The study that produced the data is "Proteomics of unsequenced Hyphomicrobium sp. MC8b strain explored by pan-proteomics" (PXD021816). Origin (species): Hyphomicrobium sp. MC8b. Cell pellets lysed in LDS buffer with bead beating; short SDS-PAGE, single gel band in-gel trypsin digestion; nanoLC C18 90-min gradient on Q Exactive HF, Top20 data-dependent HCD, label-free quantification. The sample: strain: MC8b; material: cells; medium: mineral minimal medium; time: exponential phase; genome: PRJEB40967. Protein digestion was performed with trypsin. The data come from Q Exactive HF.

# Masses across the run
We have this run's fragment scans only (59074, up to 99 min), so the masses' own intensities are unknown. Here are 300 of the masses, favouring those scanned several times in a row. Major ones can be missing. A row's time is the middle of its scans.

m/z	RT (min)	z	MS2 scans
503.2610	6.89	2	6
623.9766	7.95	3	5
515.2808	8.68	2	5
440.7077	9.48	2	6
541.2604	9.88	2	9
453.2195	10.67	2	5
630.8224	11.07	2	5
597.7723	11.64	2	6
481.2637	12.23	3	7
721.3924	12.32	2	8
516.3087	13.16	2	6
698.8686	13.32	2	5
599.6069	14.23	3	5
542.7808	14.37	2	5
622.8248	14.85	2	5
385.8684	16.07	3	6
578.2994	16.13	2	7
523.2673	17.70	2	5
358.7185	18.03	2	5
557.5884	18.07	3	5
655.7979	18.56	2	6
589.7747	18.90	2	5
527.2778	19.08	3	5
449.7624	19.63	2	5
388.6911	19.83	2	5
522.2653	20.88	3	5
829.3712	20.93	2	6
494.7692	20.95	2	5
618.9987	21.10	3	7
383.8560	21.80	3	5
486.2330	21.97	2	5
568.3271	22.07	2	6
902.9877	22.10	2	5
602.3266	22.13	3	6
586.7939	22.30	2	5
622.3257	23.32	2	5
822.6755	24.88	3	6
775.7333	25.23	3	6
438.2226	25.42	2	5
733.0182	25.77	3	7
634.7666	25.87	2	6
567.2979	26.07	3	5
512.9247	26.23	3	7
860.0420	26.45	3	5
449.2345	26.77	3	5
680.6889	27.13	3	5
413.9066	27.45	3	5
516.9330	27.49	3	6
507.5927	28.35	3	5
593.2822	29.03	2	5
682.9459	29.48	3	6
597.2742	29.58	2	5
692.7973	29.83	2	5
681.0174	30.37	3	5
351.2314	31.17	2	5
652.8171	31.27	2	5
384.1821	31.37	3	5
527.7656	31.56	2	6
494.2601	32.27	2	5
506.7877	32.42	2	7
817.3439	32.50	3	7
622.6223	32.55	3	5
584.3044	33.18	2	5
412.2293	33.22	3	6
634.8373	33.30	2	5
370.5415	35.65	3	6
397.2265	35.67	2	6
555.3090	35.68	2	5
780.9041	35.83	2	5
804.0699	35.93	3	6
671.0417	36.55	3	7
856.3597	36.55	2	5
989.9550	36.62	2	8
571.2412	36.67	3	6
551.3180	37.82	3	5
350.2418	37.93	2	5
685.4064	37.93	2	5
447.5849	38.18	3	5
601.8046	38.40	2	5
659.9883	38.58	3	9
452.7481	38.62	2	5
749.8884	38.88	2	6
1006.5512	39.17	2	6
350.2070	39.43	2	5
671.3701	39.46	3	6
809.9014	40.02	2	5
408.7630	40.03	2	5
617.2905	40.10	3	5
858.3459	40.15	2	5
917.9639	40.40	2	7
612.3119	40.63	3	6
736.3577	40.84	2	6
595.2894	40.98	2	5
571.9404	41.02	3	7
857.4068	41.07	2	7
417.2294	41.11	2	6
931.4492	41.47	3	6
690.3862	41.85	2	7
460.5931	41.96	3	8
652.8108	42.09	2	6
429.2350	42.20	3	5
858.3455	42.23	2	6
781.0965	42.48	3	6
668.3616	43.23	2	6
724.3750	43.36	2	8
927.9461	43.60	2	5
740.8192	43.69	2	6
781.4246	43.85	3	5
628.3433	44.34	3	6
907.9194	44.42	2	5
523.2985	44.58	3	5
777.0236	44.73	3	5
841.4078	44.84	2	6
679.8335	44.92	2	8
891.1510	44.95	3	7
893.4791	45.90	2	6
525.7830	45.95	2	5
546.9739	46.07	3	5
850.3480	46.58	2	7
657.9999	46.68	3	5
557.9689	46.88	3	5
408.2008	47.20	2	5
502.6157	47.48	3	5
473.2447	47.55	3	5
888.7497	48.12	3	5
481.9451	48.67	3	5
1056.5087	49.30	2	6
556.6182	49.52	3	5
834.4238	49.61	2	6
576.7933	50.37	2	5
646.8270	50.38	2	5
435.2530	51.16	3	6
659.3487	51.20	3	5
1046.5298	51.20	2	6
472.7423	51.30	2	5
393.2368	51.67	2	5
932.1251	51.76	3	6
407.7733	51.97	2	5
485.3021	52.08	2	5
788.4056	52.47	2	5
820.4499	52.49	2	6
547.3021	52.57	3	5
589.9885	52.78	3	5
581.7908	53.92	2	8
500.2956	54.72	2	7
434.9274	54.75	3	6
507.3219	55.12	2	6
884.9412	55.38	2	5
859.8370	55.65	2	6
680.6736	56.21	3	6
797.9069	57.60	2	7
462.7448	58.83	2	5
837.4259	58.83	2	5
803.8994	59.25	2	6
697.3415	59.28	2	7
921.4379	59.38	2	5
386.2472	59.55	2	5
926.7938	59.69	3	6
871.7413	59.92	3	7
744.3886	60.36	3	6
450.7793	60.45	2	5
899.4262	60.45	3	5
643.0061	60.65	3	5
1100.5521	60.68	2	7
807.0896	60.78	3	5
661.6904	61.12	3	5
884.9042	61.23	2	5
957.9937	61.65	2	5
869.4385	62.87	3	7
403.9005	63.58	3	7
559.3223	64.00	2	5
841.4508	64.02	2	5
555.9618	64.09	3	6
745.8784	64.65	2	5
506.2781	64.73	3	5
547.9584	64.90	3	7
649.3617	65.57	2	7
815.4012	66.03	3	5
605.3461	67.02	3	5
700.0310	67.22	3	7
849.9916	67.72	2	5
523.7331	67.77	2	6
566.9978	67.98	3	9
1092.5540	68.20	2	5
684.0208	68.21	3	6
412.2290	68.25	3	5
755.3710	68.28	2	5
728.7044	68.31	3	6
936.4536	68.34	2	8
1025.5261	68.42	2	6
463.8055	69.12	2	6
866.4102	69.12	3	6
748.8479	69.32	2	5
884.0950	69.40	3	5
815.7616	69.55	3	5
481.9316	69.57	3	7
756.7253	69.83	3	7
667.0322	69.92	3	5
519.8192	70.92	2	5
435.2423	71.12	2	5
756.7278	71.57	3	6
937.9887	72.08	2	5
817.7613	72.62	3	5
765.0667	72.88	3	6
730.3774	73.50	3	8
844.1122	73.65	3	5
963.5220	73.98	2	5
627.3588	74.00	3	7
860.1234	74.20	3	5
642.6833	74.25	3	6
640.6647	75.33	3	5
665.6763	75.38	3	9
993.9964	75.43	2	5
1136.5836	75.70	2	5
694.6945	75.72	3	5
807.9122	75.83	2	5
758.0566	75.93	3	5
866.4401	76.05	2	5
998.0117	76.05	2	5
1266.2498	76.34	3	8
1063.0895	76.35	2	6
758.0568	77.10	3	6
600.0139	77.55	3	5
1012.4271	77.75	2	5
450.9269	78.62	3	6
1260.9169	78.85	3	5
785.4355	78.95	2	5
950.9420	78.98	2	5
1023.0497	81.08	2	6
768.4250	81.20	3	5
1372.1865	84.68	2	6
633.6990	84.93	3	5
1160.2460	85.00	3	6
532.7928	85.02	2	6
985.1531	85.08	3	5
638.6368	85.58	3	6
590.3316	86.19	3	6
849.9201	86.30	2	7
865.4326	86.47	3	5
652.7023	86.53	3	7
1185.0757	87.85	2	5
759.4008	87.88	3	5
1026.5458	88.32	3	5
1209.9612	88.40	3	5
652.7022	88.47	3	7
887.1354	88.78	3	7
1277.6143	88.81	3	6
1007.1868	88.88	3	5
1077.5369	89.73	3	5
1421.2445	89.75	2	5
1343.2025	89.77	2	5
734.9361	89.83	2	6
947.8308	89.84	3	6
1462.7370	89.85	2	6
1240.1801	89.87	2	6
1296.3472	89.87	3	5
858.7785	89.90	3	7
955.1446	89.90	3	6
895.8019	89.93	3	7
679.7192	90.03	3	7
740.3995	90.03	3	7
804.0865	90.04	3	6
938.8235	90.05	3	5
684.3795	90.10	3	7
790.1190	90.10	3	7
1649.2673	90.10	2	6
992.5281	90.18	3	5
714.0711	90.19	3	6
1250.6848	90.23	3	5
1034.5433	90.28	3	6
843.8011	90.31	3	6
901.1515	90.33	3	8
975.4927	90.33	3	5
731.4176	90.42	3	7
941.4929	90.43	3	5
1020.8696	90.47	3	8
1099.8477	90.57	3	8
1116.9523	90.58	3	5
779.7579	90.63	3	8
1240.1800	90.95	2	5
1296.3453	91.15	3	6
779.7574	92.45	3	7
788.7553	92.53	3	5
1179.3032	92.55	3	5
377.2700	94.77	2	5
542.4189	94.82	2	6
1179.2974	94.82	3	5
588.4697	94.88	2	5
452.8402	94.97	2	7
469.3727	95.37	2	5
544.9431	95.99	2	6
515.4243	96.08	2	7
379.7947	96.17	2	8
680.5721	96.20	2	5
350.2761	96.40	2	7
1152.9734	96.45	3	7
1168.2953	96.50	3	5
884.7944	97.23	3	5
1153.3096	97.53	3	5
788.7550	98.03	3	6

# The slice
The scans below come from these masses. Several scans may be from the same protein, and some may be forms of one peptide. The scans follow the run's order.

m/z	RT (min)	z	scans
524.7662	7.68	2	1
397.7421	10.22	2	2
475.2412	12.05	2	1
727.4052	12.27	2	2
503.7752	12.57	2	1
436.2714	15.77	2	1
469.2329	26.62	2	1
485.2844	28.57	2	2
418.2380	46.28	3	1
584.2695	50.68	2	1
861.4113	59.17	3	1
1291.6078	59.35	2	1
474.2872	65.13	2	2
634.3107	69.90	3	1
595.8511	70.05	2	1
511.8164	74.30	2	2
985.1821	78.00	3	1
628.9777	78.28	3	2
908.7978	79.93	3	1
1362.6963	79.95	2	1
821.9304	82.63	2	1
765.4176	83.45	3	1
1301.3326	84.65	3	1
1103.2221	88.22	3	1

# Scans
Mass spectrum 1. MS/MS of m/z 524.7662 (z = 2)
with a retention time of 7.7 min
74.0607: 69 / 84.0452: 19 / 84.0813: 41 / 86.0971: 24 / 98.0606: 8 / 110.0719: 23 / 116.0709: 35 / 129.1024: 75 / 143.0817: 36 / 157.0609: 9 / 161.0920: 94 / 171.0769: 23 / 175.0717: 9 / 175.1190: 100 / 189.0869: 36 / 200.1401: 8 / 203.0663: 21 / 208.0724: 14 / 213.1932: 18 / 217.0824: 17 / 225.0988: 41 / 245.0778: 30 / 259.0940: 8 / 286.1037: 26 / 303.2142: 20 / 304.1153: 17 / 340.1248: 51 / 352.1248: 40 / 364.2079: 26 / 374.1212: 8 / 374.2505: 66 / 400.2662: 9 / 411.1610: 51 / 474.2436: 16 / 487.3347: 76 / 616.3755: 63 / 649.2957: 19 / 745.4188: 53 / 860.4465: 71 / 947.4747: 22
Rank 1: TSDEEIAKR
Est. probability: 0.99
From: BON domain-containing protein (HYPDE_23263, N0AYX8, Hyphomicrobium denitrificans)
Peak annotations: a1 74.0607 | Imm-E-H2O 84.0452 | Imm-K-NH3 84.0813 | Imm-L/I 86.0971 | a2 161.0920 | b2-H2O 171.0769 | internal SD-CO 175.0717 | y1 175.1190 | b2 189.0869 | internal AK 200.1401 | internal SD 203.0663 | internal DE-CO 217.0824 | internal DE 245.0778 | internal EE 259.0940 | b3-H2O 286.1037 | y2 303.2142 | b3 304.1153 | y6-H2O(2+) 364.2079 | internal DEE 374.1212 | y3 374.2505 | y8(2+) 474.2436 | y4 487.3347 | y5 616.3755 | y6 745.4188 | y7 860.4465 | y8 947.4747

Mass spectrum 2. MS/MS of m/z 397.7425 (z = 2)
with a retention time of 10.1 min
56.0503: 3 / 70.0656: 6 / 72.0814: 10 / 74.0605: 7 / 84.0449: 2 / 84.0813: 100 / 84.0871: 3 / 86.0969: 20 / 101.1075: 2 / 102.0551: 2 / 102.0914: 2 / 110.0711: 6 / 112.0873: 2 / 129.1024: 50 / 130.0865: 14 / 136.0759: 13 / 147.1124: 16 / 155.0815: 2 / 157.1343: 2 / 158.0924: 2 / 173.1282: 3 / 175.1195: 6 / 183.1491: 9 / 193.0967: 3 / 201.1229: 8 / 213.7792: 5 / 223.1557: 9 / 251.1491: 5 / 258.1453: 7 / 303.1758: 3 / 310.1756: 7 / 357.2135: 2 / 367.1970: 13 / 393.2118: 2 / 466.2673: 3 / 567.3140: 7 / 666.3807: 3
Rank 1: KVTVGYK
Est. probability: 0.99
From: DNA-directed RNA polymerase subunit beta (rpoB, N0BCF3, Hyphomicrobium denitrificans)
Peak annotations: Imm-V 72.0814 | Imm-T 74.0605 | Imm-K-NH3 84.0813 | a1 101.1075 | y1-H2O 129.1024 | y1-NH3 130.0865 | Imm-Y 136.0759 | y1 147.1124 | internal TVG 258.1453 | y2 310.1756 | internal VTVG 357.2135 | y3 367.1970 | y4 466.2673 | y5 567.3140 | y6 666.3807

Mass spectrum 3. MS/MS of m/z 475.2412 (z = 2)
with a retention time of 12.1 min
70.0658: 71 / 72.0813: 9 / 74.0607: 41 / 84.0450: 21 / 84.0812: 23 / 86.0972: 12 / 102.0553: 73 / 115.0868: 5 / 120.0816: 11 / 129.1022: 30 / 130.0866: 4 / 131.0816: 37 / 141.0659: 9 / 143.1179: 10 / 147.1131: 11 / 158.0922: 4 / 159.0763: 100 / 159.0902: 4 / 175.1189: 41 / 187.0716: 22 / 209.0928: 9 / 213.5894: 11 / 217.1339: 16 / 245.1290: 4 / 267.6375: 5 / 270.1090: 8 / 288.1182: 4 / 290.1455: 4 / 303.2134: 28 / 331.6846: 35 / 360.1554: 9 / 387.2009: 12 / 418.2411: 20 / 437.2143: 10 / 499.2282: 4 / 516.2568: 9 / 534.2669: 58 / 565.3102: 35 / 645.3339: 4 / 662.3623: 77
Rank 1: TGEPFDRK
Est. probability: 0.99
From: DNA-directed RNA polymerase subunit beta (rpoB, N0BCF3, Hyphomicrobium denitrificans)
Peak annotations: Imm-P 70.0658 | a1 74.0607 | Imm-E-H2O 84.0450 | Imm-K-NH3 84.0812 | Imm-E 102.0553 | Imm-F 120.0816 | y1-H2O 129.1022 | y1-NH3 130.0866 | a2 131.0816 | b2-H2O 141.0659 | y1 147.1131 | b2 159.0763 | internal GE 187.0716 | internal PF-CO 217.1339 | internal PF 245.1290 | b3-H2O 270.1090 | b3 288.1182 | y2 303.2134 | y5(2+) 331.6846 | internal PFD 360.1554 | y6-H2O(2+) 387.2009 | y3 418.2411 | internal PFDR 516.2568 | y4 565.3102 | y5-NH3 645.3339 | y5 662.3623

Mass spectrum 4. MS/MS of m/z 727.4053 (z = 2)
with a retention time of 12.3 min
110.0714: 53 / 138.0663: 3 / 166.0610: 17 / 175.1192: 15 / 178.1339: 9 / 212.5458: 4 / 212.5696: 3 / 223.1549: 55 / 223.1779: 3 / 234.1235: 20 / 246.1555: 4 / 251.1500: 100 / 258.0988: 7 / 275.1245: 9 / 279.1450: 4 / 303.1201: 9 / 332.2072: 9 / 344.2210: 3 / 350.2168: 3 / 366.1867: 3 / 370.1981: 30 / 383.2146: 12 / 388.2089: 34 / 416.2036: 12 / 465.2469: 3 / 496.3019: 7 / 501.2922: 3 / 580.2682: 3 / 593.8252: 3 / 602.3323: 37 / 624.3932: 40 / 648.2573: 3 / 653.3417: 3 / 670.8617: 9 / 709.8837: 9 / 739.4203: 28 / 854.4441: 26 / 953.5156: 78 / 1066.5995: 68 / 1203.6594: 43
Rank 1: LHHLVDDKIHAR
Est. probability: 0.99
From: DNA-directed RNA polymerase subunit beta (rpoB, N0BCF3, Hyphomicrobium denitrificans)
Peak annotations: Imm-H 110.0714 | y1 175.1192 | a2 223.1549 | y2 246.1555 | b2 251.1500 | internal HH 275.1245 | internal HLV 350.2168 | y3-NH3 366.1867 | b3-H2O 370.1981 | y3 383.2146 | b3 388.2089 | internal HLVD 465.2469 | y4 496.3019 | b4 501.2922 | y10-NH3(2+) 593.8252 | y10(2+) 602.3323 | y5 624.3932 | y11(2+) 670.8617 | y6 739.4203 | y7 854.4441 | y8 953.5156 | y9 1066.5995 | y10 1203.6594

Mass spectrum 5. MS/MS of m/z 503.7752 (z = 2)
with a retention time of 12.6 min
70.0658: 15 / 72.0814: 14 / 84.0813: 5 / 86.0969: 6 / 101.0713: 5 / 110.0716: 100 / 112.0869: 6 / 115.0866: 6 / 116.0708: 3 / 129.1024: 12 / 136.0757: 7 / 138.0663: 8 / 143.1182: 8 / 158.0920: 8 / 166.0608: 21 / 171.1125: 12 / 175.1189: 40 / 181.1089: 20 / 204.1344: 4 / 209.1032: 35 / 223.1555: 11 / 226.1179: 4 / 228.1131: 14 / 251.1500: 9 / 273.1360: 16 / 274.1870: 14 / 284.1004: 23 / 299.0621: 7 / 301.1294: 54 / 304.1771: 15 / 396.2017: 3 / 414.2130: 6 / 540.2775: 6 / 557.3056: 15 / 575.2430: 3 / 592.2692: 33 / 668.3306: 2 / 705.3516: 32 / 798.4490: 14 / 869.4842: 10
Rank 1: HALQPGEVR
Est. probability: 0.99
From: a variant or close relative of Acyl-coenzyme A dehydrogenase (SAMN04488557_4122, A0A1I7NWQ1, Hyphomicrobium facile)
Peak annotations: Imm-P 70.0658 | Imm-V 72.0814 | Imm-L/I 86.0969 | Imm-Q 101.0713 | Imm-H 110.0716 | Imm-R-NH3 112.0869 | y1-NH3 158.0920 | y1 175.1189 | a2 181.1089 | b2 209.1032 | internal QP 226.1179 | y2 274.1870 | b3-H2O 304.1771 | y5-NH3 540.2775 | y5 557.3056 | y6-NH3 668.3306 | y7 798.4490 | y8 869.4842

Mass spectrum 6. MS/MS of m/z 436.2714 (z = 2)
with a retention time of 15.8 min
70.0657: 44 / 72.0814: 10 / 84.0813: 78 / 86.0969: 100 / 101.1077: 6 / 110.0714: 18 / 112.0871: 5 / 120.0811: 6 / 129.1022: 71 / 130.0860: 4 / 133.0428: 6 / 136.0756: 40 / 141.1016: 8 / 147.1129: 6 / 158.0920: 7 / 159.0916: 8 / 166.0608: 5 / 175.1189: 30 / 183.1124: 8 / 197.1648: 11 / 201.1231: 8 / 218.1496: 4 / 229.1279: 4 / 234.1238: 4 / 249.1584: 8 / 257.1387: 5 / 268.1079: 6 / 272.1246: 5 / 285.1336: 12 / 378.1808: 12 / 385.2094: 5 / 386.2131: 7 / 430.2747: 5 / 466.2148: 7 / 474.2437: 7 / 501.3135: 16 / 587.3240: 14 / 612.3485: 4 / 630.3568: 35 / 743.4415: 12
Rank 1: KIEAALAR
Est. probability: 0.99
From: BON domain-containing protein (HYPDE_23263, N0AYX8, Hyphomicrobium denitrificans)
Peak annotations: Imm-K-NH3 84.0813 | Imm-L/I 86.0969 | a1 101.1077 | Imm-R-NH3 112.0871 | y1-NH3 158.0920 | y1 175.1189 | y2-NH3 229.1279 | internal EAA 272.1246 | internal IEAA 385.2094 | y4 430.2747 | y5 501.3135 | y6-H2O 612.3485 | y6 630.3568 | y7 743.4415

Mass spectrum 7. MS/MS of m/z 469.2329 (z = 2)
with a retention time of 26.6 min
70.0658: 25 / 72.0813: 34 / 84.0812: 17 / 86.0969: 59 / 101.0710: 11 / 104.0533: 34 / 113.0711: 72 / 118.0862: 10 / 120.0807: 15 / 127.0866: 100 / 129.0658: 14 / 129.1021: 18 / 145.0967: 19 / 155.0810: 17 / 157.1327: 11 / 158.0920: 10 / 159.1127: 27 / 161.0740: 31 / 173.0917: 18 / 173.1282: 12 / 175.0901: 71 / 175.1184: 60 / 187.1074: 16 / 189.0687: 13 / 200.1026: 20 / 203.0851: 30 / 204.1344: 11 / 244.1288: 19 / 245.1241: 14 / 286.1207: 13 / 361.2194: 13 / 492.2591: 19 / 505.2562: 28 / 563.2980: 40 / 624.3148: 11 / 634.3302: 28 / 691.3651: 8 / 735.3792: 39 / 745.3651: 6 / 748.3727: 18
Rank 1: AMTAAMVSR
Est. probability: 0.99
From: Acyl-coenzyme A dehydrogenase (SAMN04488557_4122, A0A1I7NWQ1, Hyphomicrobium facile)
Peak annotations: Imm-V 72.0813 | Imm-M 104.0533 | y1-NH3 158.0920 | a2 175.0901 | y1 175.1184 | b2 203.0851 | internal TAA 244.1288 | y2-NH3 245.1241 | b3-H2O 286.1207 | y3 361.2194 | y4 492.2591 | y5 563.2980 | y6 634.3302 | y7 735.3792

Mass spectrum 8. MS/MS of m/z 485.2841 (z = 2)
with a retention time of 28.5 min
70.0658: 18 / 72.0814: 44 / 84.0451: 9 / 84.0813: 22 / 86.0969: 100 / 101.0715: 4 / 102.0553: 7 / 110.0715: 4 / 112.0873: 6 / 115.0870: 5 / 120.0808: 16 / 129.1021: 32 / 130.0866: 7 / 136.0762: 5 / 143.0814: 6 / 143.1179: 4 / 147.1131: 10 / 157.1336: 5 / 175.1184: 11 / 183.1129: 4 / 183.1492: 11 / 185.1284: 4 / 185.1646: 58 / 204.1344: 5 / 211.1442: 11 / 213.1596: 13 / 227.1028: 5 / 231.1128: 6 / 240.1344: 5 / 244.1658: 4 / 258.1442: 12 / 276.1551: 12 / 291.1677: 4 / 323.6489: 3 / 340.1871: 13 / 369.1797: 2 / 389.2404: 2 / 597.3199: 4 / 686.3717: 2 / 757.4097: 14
Rank 1: VIAAEPIEK
Est. probability: 0.98
From: Acyl-coenzyme A dehydrogenase (SAMN04488557_4122, A0A1I7NWQ1, Hyphomicrobium facile)
Peak annotations: Imm-P 70.0658 | Imm-V 72.0814 | Imm-E-H2O 84.0451 | Imm-K-NH3 84.0813 | Imm-L/I 86.0969 | Imm-E 102.0553 | internal AA-CO 115.0870 | y1-H2O 129.1021 | y1-NH3 130.0866 | internal AA 143.0814 | y1 147.1131 | internal IA-CO 157.1336 | internal PI-CO 183.1492 | internal IA 185.1284 | a2 185.1646 | internal PI 211.1442 | b2 213.1596 | internal EP 227.1028 | y2-H2O 258.1442 | y2 276.1551 | internal EPI 340.1871 | internal AAEP 369.1797 | y3 389.2404 | y5-H2O 597.3199 | y6 686.3717 | y7 757.4097

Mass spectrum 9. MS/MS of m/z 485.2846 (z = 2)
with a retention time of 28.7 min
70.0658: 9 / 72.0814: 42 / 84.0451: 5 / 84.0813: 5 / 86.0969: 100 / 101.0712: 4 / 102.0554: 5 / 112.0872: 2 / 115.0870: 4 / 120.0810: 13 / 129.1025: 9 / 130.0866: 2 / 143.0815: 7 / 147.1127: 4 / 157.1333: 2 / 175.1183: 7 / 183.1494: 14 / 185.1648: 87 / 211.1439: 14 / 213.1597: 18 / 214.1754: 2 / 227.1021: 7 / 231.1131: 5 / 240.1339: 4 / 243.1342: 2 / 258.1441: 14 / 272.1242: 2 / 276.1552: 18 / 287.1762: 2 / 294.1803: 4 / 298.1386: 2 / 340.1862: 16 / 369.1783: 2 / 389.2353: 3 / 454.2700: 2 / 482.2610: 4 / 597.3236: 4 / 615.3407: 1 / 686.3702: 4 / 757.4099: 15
The same precursor as scan 8 and at about the same time. Recurring here: scan 8's b2, y1, y2, y3, y6 and y7.
Rank 1: VIAAEPIEK
Est. probability: 0.99
From: Acyl-coenzyme A dehydrogenase (SAMN04488557_4122, A0A1I7NWQ1, Hyphomicrobium facile)
Peak annotations: Imm-P 70.0658 | Imm-V 72.0814 | Imm-E-H2O 84.0451 | Imm-K-NH3 84.0813 | Imm-L/I 86.0969 | Imm-E 102.0554 | internal AA-CO 115.0870 | y1-H2O 129.1025 | y1-NH3 130.0866 | internal AA 143.0815 | y1 147.1127 | internal PI-CO 183.1494 | a2 185.1648 | internal PI 211.1439 | b2 213.1597 | internal EP 227.1021 | internal IE 243.1342 | y2-H2O 258.1441 | internal AAE 272.1242 | y2 276.1552 | internal AEP 298.1386 | internal EPI 340.1862 | internal AAEP 369.1783 | y3 389.2353 | y5-H2O 597.3236 | y5 615.3407 | y6 686.3702 | y7 757.4099

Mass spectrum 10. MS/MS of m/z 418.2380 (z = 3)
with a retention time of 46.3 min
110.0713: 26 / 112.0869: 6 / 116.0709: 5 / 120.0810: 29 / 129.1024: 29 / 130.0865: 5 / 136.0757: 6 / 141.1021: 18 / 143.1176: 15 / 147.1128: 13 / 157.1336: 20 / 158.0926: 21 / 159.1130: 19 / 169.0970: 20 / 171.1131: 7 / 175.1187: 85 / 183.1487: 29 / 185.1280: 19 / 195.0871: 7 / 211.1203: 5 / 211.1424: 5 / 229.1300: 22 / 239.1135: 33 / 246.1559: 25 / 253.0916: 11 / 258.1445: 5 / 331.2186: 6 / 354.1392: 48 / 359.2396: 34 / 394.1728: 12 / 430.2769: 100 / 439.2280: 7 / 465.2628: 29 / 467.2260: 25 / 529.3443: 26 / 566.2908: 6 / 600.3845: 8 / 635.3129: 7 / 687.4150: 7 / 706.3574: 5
Rank 1: THDLVSAVALAR
Est. probability: 0.99
From: Nucleoside triphosphate pyrophosphatase (SAMN04488557_3251, A0A1I7NSN6, Hyphomicrobium facile)
Peak annotations: Imm-H 110.0713 | Imm-R-NH3 112.0869 | internal AV-CO 143.1176 | internal AL-CO 157.1336 | y1-NH3 158.0926 | internal AV 171.1131 | y1 175.1187 | internal AL 185.1280 | a2 211.1203 | y2-NH3 229.1300 | b2 239.1135 | y2 246.1559 | internal HD 253.0916 | internal VSA 258.1445 | b3 354.1392 | y3 359.2396 | y4 430.2769 | a4 439.2280 | b4 467.2260 | y5 529.3443 | b5 566.2908 | y6 600.3845 | b6-H2O 635.3129 | y7 687.4150 | b7-H2O 706.3574

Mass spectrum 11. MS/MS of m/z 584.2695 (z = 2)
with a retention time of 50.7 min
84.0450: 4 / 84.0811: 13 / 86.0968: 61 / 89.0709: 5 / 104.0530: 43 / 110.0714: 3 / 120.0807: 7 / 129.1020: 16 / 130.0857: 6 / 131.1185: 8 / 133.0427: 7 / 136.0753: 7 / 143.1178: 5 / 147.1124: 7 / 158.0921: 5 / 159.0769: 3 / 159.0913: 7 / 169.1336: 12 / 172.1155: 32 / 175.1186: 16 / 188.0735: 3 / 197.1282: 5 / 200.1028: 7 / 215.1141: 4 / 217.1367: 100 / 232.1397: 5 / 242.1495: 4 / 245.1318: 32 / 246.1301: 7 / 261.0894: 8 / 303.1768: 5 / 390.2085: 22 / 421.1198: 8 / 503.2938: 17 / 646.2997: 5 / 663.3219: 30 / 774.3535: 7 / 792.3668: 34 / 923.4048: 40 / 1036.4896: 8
Rank 1: MLMEC(cam)LSAGR
Est. probability: 0.99
From: Acyl-coenzyme A dehydrogenase (SAMN04488557_4122, A0A1I7NWQ1, Hyphomicrobium facile)
Peak annotations: Imm-E-H2O 84.0450 | Imm-L/I 86.0968 | Imm-M 104.0530 | Imm-C(cam) 133.0427 | y1-NH3 158.0921 | internal SA 159.0769 | y1 175.1186 | y2-NH3 215.1141 | a2 217.1367 | y2 232.1397 | b2 245.1318 | internal ME 261.0894 | y3 303.1768 | y4 390.2085 | internal MEC(cam) 421.1198 | y5 503.2938 | y6-NH3 646.2997 | y6 663.3219 | y7-H2O 774.3535 | y7 792.3668 | y8 923.4048 | y9 1036.4896

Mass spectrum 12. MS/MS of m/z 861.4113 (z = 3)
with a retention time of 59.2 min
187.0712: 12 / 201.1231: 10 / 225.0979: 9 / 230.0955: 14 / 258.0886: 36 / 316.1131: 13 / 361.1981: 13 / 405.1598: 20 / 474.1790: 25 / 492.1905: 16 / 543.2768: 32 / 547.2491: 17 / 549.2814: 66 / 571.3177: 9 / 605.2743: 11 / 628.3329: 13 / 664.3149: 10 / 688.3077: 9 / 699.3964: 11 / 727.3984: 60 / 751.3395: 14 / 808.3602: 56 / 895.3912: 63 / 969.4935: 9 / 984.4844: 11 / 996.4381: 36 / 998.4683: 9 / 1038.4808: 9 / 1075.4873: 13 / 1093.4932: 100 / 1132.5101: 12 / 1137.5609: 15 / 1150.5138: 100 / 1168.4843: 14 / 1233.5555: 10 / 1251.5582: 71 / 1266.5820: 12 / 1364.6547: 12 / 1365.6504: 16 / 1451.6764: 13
Rank 1: LAKGEEVPC(cam)FSLTGPTSGSDAATMR
Est. probability: 0.99
From: Acyl-coenzyme A dehydrogenase (SAMN04488557_4122, A0A1I7NWQ1, Hyphomicrobium facile)
Peak annotations: internal GE 187.0712 | internal SL 201.1231 | internal PC(cam)-CO 230.0955 | internal PC(cam) 258.0886 | internal GEE 316.1131 | internal PC(cam)F 405.1598 | internal PC(cam)FS 492.1905 | y11(2+) 547.2491 | y5 549.2814 | internal PC(cam)FSL 605.2743 | b6 628.3329 | y6 664.3149 | b7 727.3984 | y7 751.3395 | y8 808.3602 | y9 895.3912 | b9 984.4844 | y10 996.4381 | y11-H2O 1075.4873 | y11 1093.4932 | y12-H2O 1132.5101 | y12 1150.5138 | y13-H2O 1233.5555 | y13 1251.5582 | y14 1364.6547 | y14 13C 1365.6504 | y15 1451.6764

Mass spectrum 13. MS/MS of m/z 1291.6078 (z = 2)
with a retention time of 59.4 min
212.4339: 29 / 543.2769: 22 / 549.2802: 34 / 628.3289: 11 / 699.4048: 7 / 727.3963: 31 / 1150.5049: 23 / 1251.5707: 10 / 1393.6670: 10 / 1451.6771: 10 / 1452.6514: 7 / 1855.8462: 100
Same neutral mass as scan 12, in a different charge state and at about the same time. Shared peaks include scan 12's b6, b7, y5, y12, y13 and y15.
Rank 1: LAKGEEVPC(cam)FSLTGPTSGSDAATMR
Est. probability: 0.90
From: Acyl-coenzyme A dehydrogenase (SAMN04488557_4122, A0A1I7NWQ1, Hyphomicrobium facile)
Peak annotations: y5 549.2802 | b6 628.3289 | a7 699.4048 | b7 727.3963 | y12 1150.5049 | y13 1251.5707 | y15 1451.6771

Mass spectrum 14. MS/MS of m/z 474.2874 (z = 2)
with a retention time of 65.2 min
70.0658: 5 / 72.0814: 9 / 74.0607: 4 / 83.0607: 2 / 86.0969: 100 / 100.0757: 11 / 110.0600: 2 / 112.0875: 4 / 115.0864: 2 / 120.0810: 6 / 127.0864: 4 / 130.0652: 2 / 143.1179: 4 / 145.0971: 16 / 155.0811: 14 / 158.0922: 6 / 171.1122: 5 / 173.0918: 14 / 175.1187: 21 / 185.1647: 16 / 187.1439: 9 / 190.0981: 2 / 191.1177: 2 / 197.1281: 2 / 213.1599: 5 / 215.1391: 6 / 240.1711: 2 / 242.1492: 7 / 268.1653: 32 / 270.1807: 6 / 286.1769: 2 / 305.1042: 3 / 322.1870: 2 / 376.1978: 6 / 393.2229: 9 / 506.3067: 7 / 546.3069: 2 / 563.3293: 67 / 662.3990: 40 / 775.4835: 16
Rank 1: ATLVGLAFR
Est. probability: 0.99
From: Acyl-coenzyme A dehydrogenase (SAMN04488557_4122, A0A1I7NWQ1, Hyphomicrobium facile)
Peak annotations: Imm-V 72.0814 | Imm-T 74.0607 | Imm-L/I 86.0969 | Imm-R-NH3 112.0875 | Imm-F 120.0810 | internal GL-CO 143.1179 | a2 145.0971 | b2-H2O 155.0811 | y1-NH3 158.0922 | internal GL 171.1122 | b2 173.0918 | y1 175.1187 | internal LV-CO 185.1647 | internal TL-CO 187.1439 | internal TL-H2O 197.1281 | internal LV 213.1599 | internal TL 215.1391 | internal GLA 242.1492 | b3-H2O 268.1653 | internal LVG 270.1807 | b3 286.1769 | y2 322.1870 | y3-NH3 376.1978 | y3 393.2229 | y4 506.3067 | y5-NH3 546.3069 | y5 563.3293 | y6 662.3990 | y7 775.4835

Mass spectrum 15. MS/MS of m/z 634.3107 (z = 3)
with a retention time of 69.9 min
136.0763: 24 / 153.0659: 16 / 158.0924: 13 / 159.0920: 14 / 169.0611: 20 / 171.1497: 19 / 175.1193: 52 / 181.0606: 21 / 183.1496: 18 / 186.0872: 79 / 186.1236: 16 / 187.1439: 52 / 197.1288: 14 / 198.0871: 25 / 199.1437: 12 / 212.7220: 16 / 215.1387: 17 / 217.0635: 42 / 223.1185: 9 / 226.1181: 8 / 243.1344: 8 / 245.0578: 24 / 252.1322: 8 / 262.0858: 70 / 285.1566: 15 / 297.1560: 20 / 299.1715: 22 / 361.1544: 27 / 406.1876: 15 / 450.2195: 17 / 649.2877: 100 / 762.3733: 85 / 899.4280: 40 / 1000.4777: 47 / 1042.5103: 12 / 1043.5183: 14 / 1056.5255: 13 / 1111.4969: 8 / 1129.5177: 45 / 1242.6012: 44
Rank 1: M(ox)NVGQILETHLGWAC(cam)R
Est. probability: 0.99
From: DNA-directed RNA polymerase subunit beta (rpoB, N0BCF3, Hyphomicrobium denitrificans)
Peak annotations: y1-NH3 158.0924 | Imm-W 159.0920 | y1 175.1193 | internal GQ 186.0872 | b2-CH4SO 198.0871 | internal LE-CO 215.1387 | internal LE 243.1344 | b2-NH3 245.0578 | b2 262.0858 | internal VGQ 285.1566 | b3-CH4SO 297.1560 | internal GQI 299.1715 | b3 361.1544 | y3 406.1876 | y7(2+) 450.2195 | y5 649.2877 | y6 762.3733 | y7 899.4280 | y8 1000.4777 | y9 1129.5177 | y10 1242.6012

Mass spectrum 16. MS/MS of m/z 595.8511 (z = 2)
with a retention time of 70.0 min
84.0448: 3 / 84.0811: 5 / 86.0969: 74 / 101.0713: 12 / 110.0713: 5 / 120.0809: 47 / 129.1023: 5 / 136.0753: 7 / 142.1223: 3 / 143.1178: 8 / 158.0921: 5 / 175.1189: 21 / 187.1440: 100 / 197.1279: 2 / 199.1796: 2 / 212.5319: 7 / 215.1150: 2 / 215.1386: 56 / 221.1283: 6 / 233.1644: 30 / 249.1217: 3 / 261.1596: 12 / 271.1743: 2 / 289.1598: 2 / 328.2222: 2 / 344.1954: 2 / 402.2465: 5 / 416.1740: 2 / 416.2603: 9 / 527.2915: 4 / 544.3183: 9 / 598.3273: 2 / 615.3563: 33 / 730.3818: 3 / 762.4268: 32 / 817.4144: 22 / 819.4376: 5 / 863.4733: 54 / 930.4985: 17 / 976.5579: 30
Rank 1: TLITFAQGALR
Est. probability: 0.99
From: Acyl-coenzyme A dehydrogenase (SAMN04488557_4122, A0A1I7NWQ1, Hyphomicrobium facile)
Peak annotations: Imm-Q-NH3 84.0448 | Imm-L/I 86.0969 | Imm-Q 101.0713 | Imm-F 120.0809 | y1-NH3 158.0921 | y1 175.1189 | a2 187.1440 | b2-H2O 197.1279 | b2 215.1386 | internal TF-CO 221.1283 | internal TF 249.1217 | y2-NH3 271.1743 | b3 328.2222 | y4 416.2603 | y5-NH3 527.2915 | y5 544.3183 | y6-NH3 598.3273 | y6 615.3563 | y7 762.4268 | y8 863.4733 | y9 976.5579

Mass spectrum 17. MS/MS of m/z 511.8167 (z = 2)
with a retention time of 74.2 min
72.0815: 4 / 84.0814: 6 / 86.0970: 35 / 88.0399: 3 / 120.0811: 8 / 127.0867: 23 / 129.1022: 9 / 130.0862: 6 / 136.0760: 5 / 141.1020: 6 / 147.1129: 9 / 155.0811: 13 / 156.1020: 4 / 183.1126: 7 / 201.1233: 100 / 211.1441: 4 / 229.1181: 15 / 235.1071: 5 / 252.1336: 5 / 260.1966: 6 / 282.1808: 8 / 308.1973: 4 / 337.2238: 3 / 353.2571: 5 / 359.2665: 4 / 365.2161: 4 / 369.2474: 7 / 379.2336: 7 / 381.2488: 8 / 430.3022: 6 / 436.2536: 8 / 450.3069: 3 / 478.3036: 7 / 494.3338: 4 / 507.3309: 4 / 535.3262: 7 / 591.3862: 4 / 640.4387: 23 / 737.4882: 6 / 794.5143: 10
Rank 1: DLGPPLAVLK
Est. probability: 0.99
From: Multicopper oxidase with three cupredoxin domains (Includes cell division protein FtsP and spore coat protein CotA) (SAMN04488557_0435, A0A1I7MVC9, Hyphomicrobium facile)
Peak annotations: Imm-V 72.0815 | Imm-K-NH3 84.0814 | Imm-L/I 86.0970 | a1 88.0399 | internal GP-CO 127.0867 | y1-H2O 129.1022 | y1-NH3 130.0862 | y1 147.1129 | internal GP 155.0811 | a2 201.1233 | internal PL 211.1441 | b2 229.1181 | internal GPP 252.1336 | y2 260.1966 | internal PLA 282.1808 | internal PPL 308.1973 | y3 359.2665 | internal LGPP 365.2161 | y7(2+) 369.2474 | internal PPLA 379.2336 | internal PLAV 381.2488 | y4 430.3022 | internal PPLAV 478.3036 | internal PLAVL 494.3338 | internal PPLAVL 591.3862 | y6 640.4387 | y7 737.4882 | y8 794.5143

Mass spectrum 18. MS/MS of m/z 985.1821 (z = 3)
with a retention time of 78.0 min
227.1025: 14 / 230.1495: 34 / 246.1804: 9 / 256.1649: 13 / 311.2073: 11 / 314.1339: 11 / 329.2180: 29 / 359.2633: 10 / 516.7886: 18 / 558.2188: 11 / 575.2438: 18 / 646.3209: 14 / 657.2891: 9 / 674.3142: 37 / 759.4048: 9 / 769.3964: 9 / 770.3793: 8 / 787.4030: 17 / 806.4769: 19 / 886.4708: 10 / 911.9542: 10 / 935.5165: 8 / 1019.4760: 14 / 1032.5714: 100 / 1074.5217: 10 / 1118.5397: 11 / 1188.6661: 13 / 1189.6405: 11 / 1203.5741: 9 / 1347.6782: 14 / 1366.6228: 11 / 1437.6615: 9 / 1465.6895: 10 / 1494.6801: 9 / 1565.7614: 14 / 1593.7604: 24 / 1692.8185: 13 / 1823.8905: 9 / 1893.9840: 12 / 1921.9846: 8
Rank 1: TKVYEAIVRGDDAFEAGVPESFNVLVK
Est. probability: 0.90
From: DNA-directed RNA polymerase subunit beta (rpoB, N0BCF3, Hyphomicrobium denitrificans)
Peak annotations: internal PE 227.1025 | b2 230.1495 | y2 246.1804 | b3-H2O 311.2073 | internal PES 314.1339 | b3 329.2180 | y3 359.2633 | y9(2+) 516.7886 | internal PESFN 575.2438 | internal PESFNV 674.3142 | y14-H2O(2+) 759.4048 | y7 806.4769 | b17(2+) 911.9542 | y8 935.5165 | y9 1032.5714 | b20(2+) 1074.5217 | y11 1188.6661 | b12 1347.6782

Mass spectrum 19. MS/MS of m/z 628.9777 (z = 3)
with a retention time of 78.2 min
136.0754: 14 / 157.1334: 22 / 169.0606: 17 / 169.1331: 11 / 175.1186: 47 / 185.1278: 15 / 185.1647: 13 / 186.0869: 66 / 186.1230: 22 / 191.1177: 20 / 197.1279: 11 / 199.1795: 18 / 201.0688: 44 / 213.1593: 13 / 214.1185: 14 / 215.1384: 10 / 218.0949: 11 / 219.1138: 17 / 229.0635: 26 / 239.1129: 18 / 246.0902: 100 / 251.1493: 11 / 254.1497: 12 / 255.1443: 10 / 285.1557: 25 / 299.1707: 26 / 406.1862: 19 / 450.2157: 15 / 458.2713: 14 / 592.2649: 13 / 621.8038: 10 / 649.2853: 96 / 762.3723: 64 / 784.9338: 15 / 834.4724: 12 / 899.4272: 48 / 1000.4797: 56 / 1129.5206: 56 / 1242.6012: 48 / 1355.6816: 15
Relative to scan 15, the neutral mass is about 16.00 Da lighter. The peaks in common include scan 15's y3, y5, y6, y7, y7(2+), y8, y9 and y10. Moved by the same mass: that scan's b2 to 246.0902.
Rank 1: MNVGQILETHLGWAC(cam)R
Est. probability: 0.99
From: DNA-directed RNA polymerase subunit beta (rpoB, N0BCF3, Hyphomicrobium denitrificans)
Peak annotations: y1 175.1186 | internal GQ 186.0869 | internal NV-CO 186.1230 | internal NV 214.1185 | a2 218.0949 | b2-NH3 229.0635 | internal TH 239.1129 | b2 246.0902 | internal HL 251.1493 | internal VGQ 285.1557 | internal GQI 299.1707 | y3 406.1862 | y7(2+) 450.2157 | y4 592.2649 | y10(2+) 621.8038 | y5 649.2853 | y6 762.3723 | y7 899.4272 | y8 1000.4797 | y9 1129.5206 | y10 1242.6012 | y11 1355.6816

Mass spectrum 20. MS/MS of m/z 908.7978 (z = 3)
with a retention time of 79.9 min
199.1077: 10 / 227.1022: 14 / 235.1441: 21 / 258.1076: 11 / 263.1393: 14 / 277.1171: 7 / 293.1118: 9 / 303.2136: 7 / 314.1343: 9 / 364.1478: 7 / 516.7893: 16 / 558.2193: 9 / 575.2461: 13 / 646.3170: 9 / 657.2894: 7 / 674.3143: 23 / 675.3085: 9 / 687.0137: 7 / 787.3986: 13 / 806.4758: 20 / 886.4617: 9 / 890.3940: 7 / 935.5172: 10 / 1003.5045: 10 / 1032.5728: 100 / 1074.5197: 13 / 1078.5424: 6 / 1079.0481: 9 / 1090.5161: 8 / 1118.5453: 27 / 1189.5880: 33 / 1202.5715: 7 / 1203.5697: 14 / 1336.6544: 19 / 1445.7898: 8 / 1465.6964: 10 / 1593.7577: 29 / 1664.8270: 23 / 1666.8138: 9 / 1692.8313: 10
Compared with scan 18, the neutral mass is about 229.15 Da lighter. Shared peaks include scan 18's y7, y8, y9 and y9(2+). Shifted by that mass: that scan's b12 to 1118.5453 (b10 here).
Rank 1: VYEAIVRGDDAFEAGVPESFNVLVK
Est. probability: 0.90
From: DNA-directed RNA polymerase subunit beta (rpoB, N0BCF3, Hyphomicrobium denitrificans)
Peak annotations: internal PE-CO 199.1077 | internal PE 227.1022 | a2 235.1441 | internal EAG 258.1076 | b2 263.1393 | internal FE 277.1171 | internal YE 293.1118 | internal PES 314.1343 | internal YEA 364.1478 | y9(2+) 516.7893 | internal PESFN 575.2461 | internal PESFNV 674.3143 | y7 806.4758 | y8 935.5172 | y9 1032.5728 | b10 1118.5453 | b11 1189.5880 | b12 1336.6544 | b13 1465.6964 | b15 1593.7577 | a16 1664.8270 | b16 1692.8313

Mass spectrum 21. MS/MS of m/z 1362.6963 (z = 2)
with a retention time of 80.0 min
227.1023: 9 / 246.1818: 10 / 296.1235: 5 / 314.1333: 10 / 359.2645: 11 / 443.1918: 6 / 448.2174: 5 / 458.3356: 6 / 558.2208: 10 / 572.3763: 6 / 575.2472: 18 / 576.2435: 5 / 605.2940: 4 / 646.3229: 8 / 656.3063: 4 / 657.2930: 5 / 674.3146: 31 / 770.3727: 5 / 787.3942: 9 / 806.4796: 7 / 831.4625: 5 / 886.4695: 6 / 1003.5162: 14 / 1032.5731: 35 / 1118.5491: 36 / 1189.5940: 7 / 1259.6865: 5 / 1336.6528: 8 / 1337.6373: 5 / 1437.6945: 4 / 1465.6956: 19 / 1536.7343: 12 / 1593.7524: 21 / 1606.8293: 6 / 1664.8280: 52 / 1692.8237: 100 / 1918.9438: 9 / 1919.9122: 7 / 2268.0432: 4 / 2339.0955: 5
The same neutral mass as scan 20, in a different charge state and at about the same time. Shared peaks include scan 20's b10, b11, b12, b13, b15, b16, y7 and y9.
Rank 1: VYEAIVRGDDAFEAGVPESFNVLVK
Est. probability: 0.99
From: DNA-directed RNA polymerase subunit beta (rpoB, N0BCF3, Hyphomicrobium denitrificans)
Peak annotations: internal PE 227.1023 | y2 246.1818 | internal PES-H2O 296.1235 | internal PES 314.1333 | y3 359.2645 | internal SFNV 448.2174 | y4 458.3356 | y5 572.3763 | internal PESFN 575.2472 | internal PESFNV 674.3146 | y7 806.4796 | b7 831.4625 | b9 1003.5162 | y9 1032.5731 | b10 1118.5491 | b11 1189.5940 | y12 1259.6865 | b12 1336.6528 | a13 1437.6945 | b13 1465.6956 | b14 1536.7343 | b15 1593.7524 | y15 1606.8293 | a16 1664.8280 | b16 1692.8237 | b18 1918.9438

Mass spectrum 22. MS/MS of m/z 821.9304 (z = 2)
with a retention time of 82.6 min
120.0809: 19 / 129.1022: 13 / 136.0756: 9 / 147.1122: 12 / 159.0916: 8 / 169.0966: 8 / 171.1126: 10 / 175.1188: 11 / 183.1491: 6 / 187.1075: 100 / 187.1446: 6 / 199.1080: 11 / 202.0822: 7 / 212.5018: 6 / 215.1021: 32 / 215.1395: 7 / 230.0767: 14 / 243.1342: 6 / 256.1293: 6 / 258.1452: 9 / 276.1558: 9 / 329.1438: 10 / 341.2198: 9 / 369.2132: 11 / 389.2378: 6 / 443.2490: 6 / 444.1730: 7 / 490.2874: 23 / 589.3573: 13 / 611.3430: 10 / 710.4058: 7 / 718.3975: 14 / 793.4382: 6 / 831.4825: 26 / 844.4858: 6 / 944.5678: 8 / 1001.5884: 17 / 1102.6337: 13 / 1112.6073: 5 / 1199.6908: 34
Rank 1: DVNDPTGILEVTLEK
Est. probability: 0.99
From: Acyl-coenzyme A dehydrogenase (SAMN04488557_4122, A0A1I7NWQ1, Hyphomicrobium facile)
Peak annotations: y1-H2O 129.1022 | y1 147.1122 | internal GI 171.1126 | a2 187.1075 | internal TL-CO 187.1446 | internal PT 199.1080 | internal ND-CO 202.0822 | b2 215.1021 | internal TL 215.1395 | internal ND 230.0767 | internal LE 243.1342 | internal PTG 256.1293 | y2-H2O 258.1452 | y2 276.1558 | b3 329.1438 | internal PTGI 369.2132 | y3 389.2378 | internal LEVT 443.2490 | b4 444.1730 | y4 490.2874 | y5 589.3573 | internal PTGILE 611.3430 | y6 718.3975 | y7 831.4825 | y8 944.5678 | y9 1001.5884 | y10 1102.6337 | y11 1199.6908

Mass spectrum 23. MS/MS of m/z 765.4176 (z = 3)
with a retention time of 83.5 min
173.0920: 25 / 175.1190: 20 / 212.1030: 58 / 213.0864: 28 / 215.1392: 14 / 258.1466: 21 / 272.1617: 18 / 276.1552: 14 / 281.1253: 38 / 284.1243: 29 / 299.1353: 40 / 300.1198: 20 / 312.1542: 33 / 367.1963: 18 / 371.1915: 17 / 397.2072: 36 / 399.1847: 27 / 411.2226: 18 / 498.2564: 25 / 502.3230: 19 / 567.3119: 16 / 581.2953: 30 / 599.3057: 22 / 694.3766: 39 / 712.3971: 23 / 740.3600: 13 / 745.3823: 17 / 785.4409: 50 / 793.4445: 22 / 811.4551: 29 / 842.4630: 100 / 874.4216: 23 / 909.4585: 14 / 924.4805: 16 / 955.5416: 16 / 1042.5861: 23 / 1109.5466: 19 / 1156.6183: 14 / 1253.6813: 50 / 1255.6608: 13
Rank 1: SPDVVTIVMVPNSLGPGELIEK
Est. probability: 0.99
From: Acyl-coenzyme A dehydrogenase (SAMN04488557_4122, A0A1I7NWQ1, Hyphomicrobium facile)
Peak annotations: internal PN 212.1030 | internal PD 213.0864 | internal TI 215.1392 | y2-H2O 258.1466 | y2 276.1552 | internal PNS-H2O 281.1253 | internal PGE 284.1243 | internal PNS 299.1353 | b3 300.1198 | internal PDV 312.1542 | a4 371.1915 | internal PGEL 397.2072 | b4 399.1847 | internal PDVV 411.2226 | b5 498.2564 | y4 502.3230 | b6-H2O 581.2953 | b6 599.3057 | b7-H2O 694.3766 | b7 712.3971 | y7 785.4409 | b8-H2O 793.4445 | b8 811.4551 | y8 842.4630 | b9-H2O 924.4805 | y9 955.5416 | y10 1042.5861 | y11 1156.6183 | y12 1253.6813

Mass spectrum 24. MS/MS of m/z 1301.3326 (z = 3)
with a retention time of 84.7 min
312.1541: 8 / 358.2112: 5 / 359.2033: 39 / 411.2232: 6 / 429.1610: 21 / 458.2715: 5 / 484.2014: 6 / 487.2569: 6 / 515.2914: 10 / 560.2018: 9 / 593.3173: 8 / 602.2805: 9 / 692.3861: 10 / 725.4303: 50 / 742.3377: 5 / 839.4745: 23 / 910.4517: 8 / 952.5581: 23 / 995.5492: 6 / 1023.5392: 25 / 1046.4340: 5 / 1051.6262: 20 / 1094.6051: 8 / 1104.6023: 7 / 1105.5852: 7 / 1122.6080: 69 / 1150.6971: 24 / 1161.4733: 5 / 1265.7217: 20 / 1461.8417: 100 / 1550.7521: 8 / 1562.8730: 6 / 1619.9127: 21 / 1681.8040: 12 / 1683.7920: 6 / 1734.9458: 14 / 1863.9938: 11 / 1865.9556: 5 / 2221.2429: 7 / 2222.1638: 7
Rank 1: HGNKGVVSMIVPSEDMPFLEDGTPVDVVLNPLGVPSR
Est. probability: 0.99
From: DNA-directed RNA polymerase subunit beta (rpoB, N0BCF3, Hyphomicrobium denitrificans)
Peak annotations: internal PVD 312.1541 | internal PFL 358.2112 | y3 359.2033 | internal PVDV 411.2232 | internal PSED 429.1610 | y4 458.2715 | internal PFLE 487.2569 | y5 515.2914 | internal PSEDM 560.2018 | b6 593.3173 | internal PFLED 602.2805 | b7 692.3861 | y7 725.4303 | y8 839.4745 | b9 910.4517 | y9 952.5581 | a10 995.5492 | b10 1023.5392 | y10 1051.6262 | b11-H2O 1104.6023 | b11-NH3 1105.5852 | b11 1122.6080 | y11 1150.6971 | y12 1265.7217 | y14 1461.8417 | b15 1550.7521 | y16 1619.9127 | b16 1681.8040 | y17 1734.9458 | y18 1863.9938

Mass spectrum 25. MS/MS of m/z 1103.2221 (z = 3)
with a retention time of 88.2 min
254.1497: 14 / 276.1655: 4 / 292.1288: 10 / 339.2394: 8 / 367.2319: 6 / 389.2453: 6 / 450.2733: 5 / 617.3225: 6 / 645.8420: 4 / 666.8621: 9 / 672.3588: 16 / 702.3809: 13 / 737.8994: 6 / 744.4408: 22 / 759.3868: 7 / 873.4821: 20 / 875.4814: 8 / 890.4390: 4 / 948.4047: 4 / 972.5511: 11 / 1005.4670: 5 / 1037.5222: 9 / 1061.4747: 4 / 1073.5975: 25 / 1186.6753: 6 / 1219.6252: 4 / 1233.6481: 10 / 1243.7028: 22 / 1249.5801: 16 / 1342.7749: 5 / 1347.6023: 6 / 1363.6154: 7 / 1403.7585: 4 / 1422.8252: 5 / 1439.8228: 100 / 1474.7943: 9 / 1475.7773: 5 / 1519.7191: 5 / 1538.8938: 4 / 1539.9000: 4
Rank 1: GIC(cam)DGPANYLQSAYQMVPVGITVEGANILTR
Est. probability: 0.90
From: Acyl-coenzyme A dehydrogenase (SAMN04488557_4122, A0A1I7NWQ1, Hyphomicrobium facile)
Peak annotations: internal PVG 254.1497 | y2 276.1655 | internal YQ 292.1288 | internal PVGI 367.2319 | y7 744.4408 | y8 873.4821 | y9 972.5511 | b10 1061.4747 | y10 1073.5975 | y11 1186.6753 | y12 1243.7028 | y13 1342.7749 | b13 1347.6023 | y14 1439.8228 | y15 1538.8938 | y15 13C 1539.9000

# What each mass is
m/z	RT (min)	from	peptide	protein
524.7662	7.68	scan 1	TSDEEIAKR	BON domain-containing protein (N0AYX8)
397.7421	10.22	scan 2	KVTVGYK	rpoB
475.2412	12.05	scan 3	TGEPFDRK	rpoB
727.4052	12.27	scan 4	LHHLVDDKIHAR	rpoB
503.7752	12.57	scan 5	HALQPGEVR	a variant or close relative of Acyl-coenzyme A dehydrogenase (A0A1I7NWQ1)
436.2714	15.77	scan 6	KIEAALAR	BON domain-containing protein (N0AYX8)
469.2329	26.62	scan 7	AMTAAMVSR	Acyl-coenzyme A dehydrogenase (A0A1I7NWQ1)
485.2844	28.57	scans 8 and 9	VIAAEPIEK	Acyl-coenzyme A dehydrogenase (A0A1I7NWQ1)
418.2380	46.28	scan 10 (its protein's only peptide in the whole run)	THDLVSAVALAR	Nucleoside triphosphate pyrophosphatase (A0A1I7NSN6) (rests on one peptide)
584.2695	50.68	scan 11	MLMEC(cam)LSAGR	Acyl-coenzyme A dehydrogenase (A0A1I7NWQ1)
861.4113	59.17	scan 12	LAKGEEVPC(cam)FSLTGPTSGSDAATMR	Acyl-coenzyme A dehydrogenase (A0A1I7NWQ1)
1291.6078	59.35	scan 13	LAKGEEVPC(cam)FSLTGPTSGSDAATMR	Acyl-coenzyme A dehydrogenase (A0A1I7NWQ1)
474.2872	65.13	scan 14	ATLVGLAFR	Acyl-coenzyme A dehydrogenase (A0A1I7NWQ1)
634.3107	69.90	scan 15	M(ox)NVGQILETHLGWAC(cam)R	rpoB
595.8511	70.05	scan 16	TLITFAQGALR	Acyl-coenzyme A dehydrogenase (A0A1I7NWQ1)
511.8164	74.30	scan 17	DLGPPLAVLK	Multicopper oxidase with three cupredoxin domains (Includes cell division protein FtsP and spore coat protein CotA) (A0A1I7MVC9)
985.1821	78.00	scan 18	TKVYEAIVRGDDAFEAGVPESFNVLVK	rpoB
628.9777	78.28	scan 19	MNVGQILETHLGWAC(cam)R	rpoB
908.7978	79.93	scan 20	VYEAIVRGDDAFEAGVPESFNVLVK	rpoB
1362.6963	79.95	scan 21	VYEAIVRGDDAFEAGVPESFNVLVK	rpoB
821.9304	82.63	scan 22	DVNDPTGILEVTLEK	Acyl-coenzyme A dehydrogenase (A0A1I7NWQ1)
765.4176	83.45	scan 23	SPDVVTIVMVPNSLGPGELIEK	Acyl-coenzyme A dehydrogenase (A0A1I7NWQ1)
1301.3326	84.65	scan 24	HGNKGVVSMIVPSEDMPFLEDGTPVDVVLNPLGVPSR	rpoB
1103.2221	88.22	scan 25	GIC(cam)DGPANYLQSAYQMVPVGITVEGANILTR	Acyl-coenzyme A dehydrogenase (A0A1I7NWQ1)

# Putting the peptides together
- Scans 1 and 6: 2 peptides of BON domain-containing protein (HYPDE_23263, N0AYX8, Hyphomicrobium denitrificans). These scans cover residues 73-81 and 152-159 of its 213 residues.
- Scans 2, 3, 4, 15, 18, 19, 20, 21 and 24: 7 peptides of DNA-directed RNA polymerase subunit beta (rpoB, N0BCF3, Hyphomicrobium denitrificans). These scans cover residues 1091-1143, 1234-1247, 1252-1263 and 1319-1345 of its 1383 residues.
- Scans 5, 7, 8, 9, 11, 12, 13, 14, 16, 22, 23 and 25: 10 peptides of Acyl-coenzyme A dehydrogenase (SAMN04488557_4122, A0A1I7NWQ1, Hyphomicrobium facile) or of its close relatives.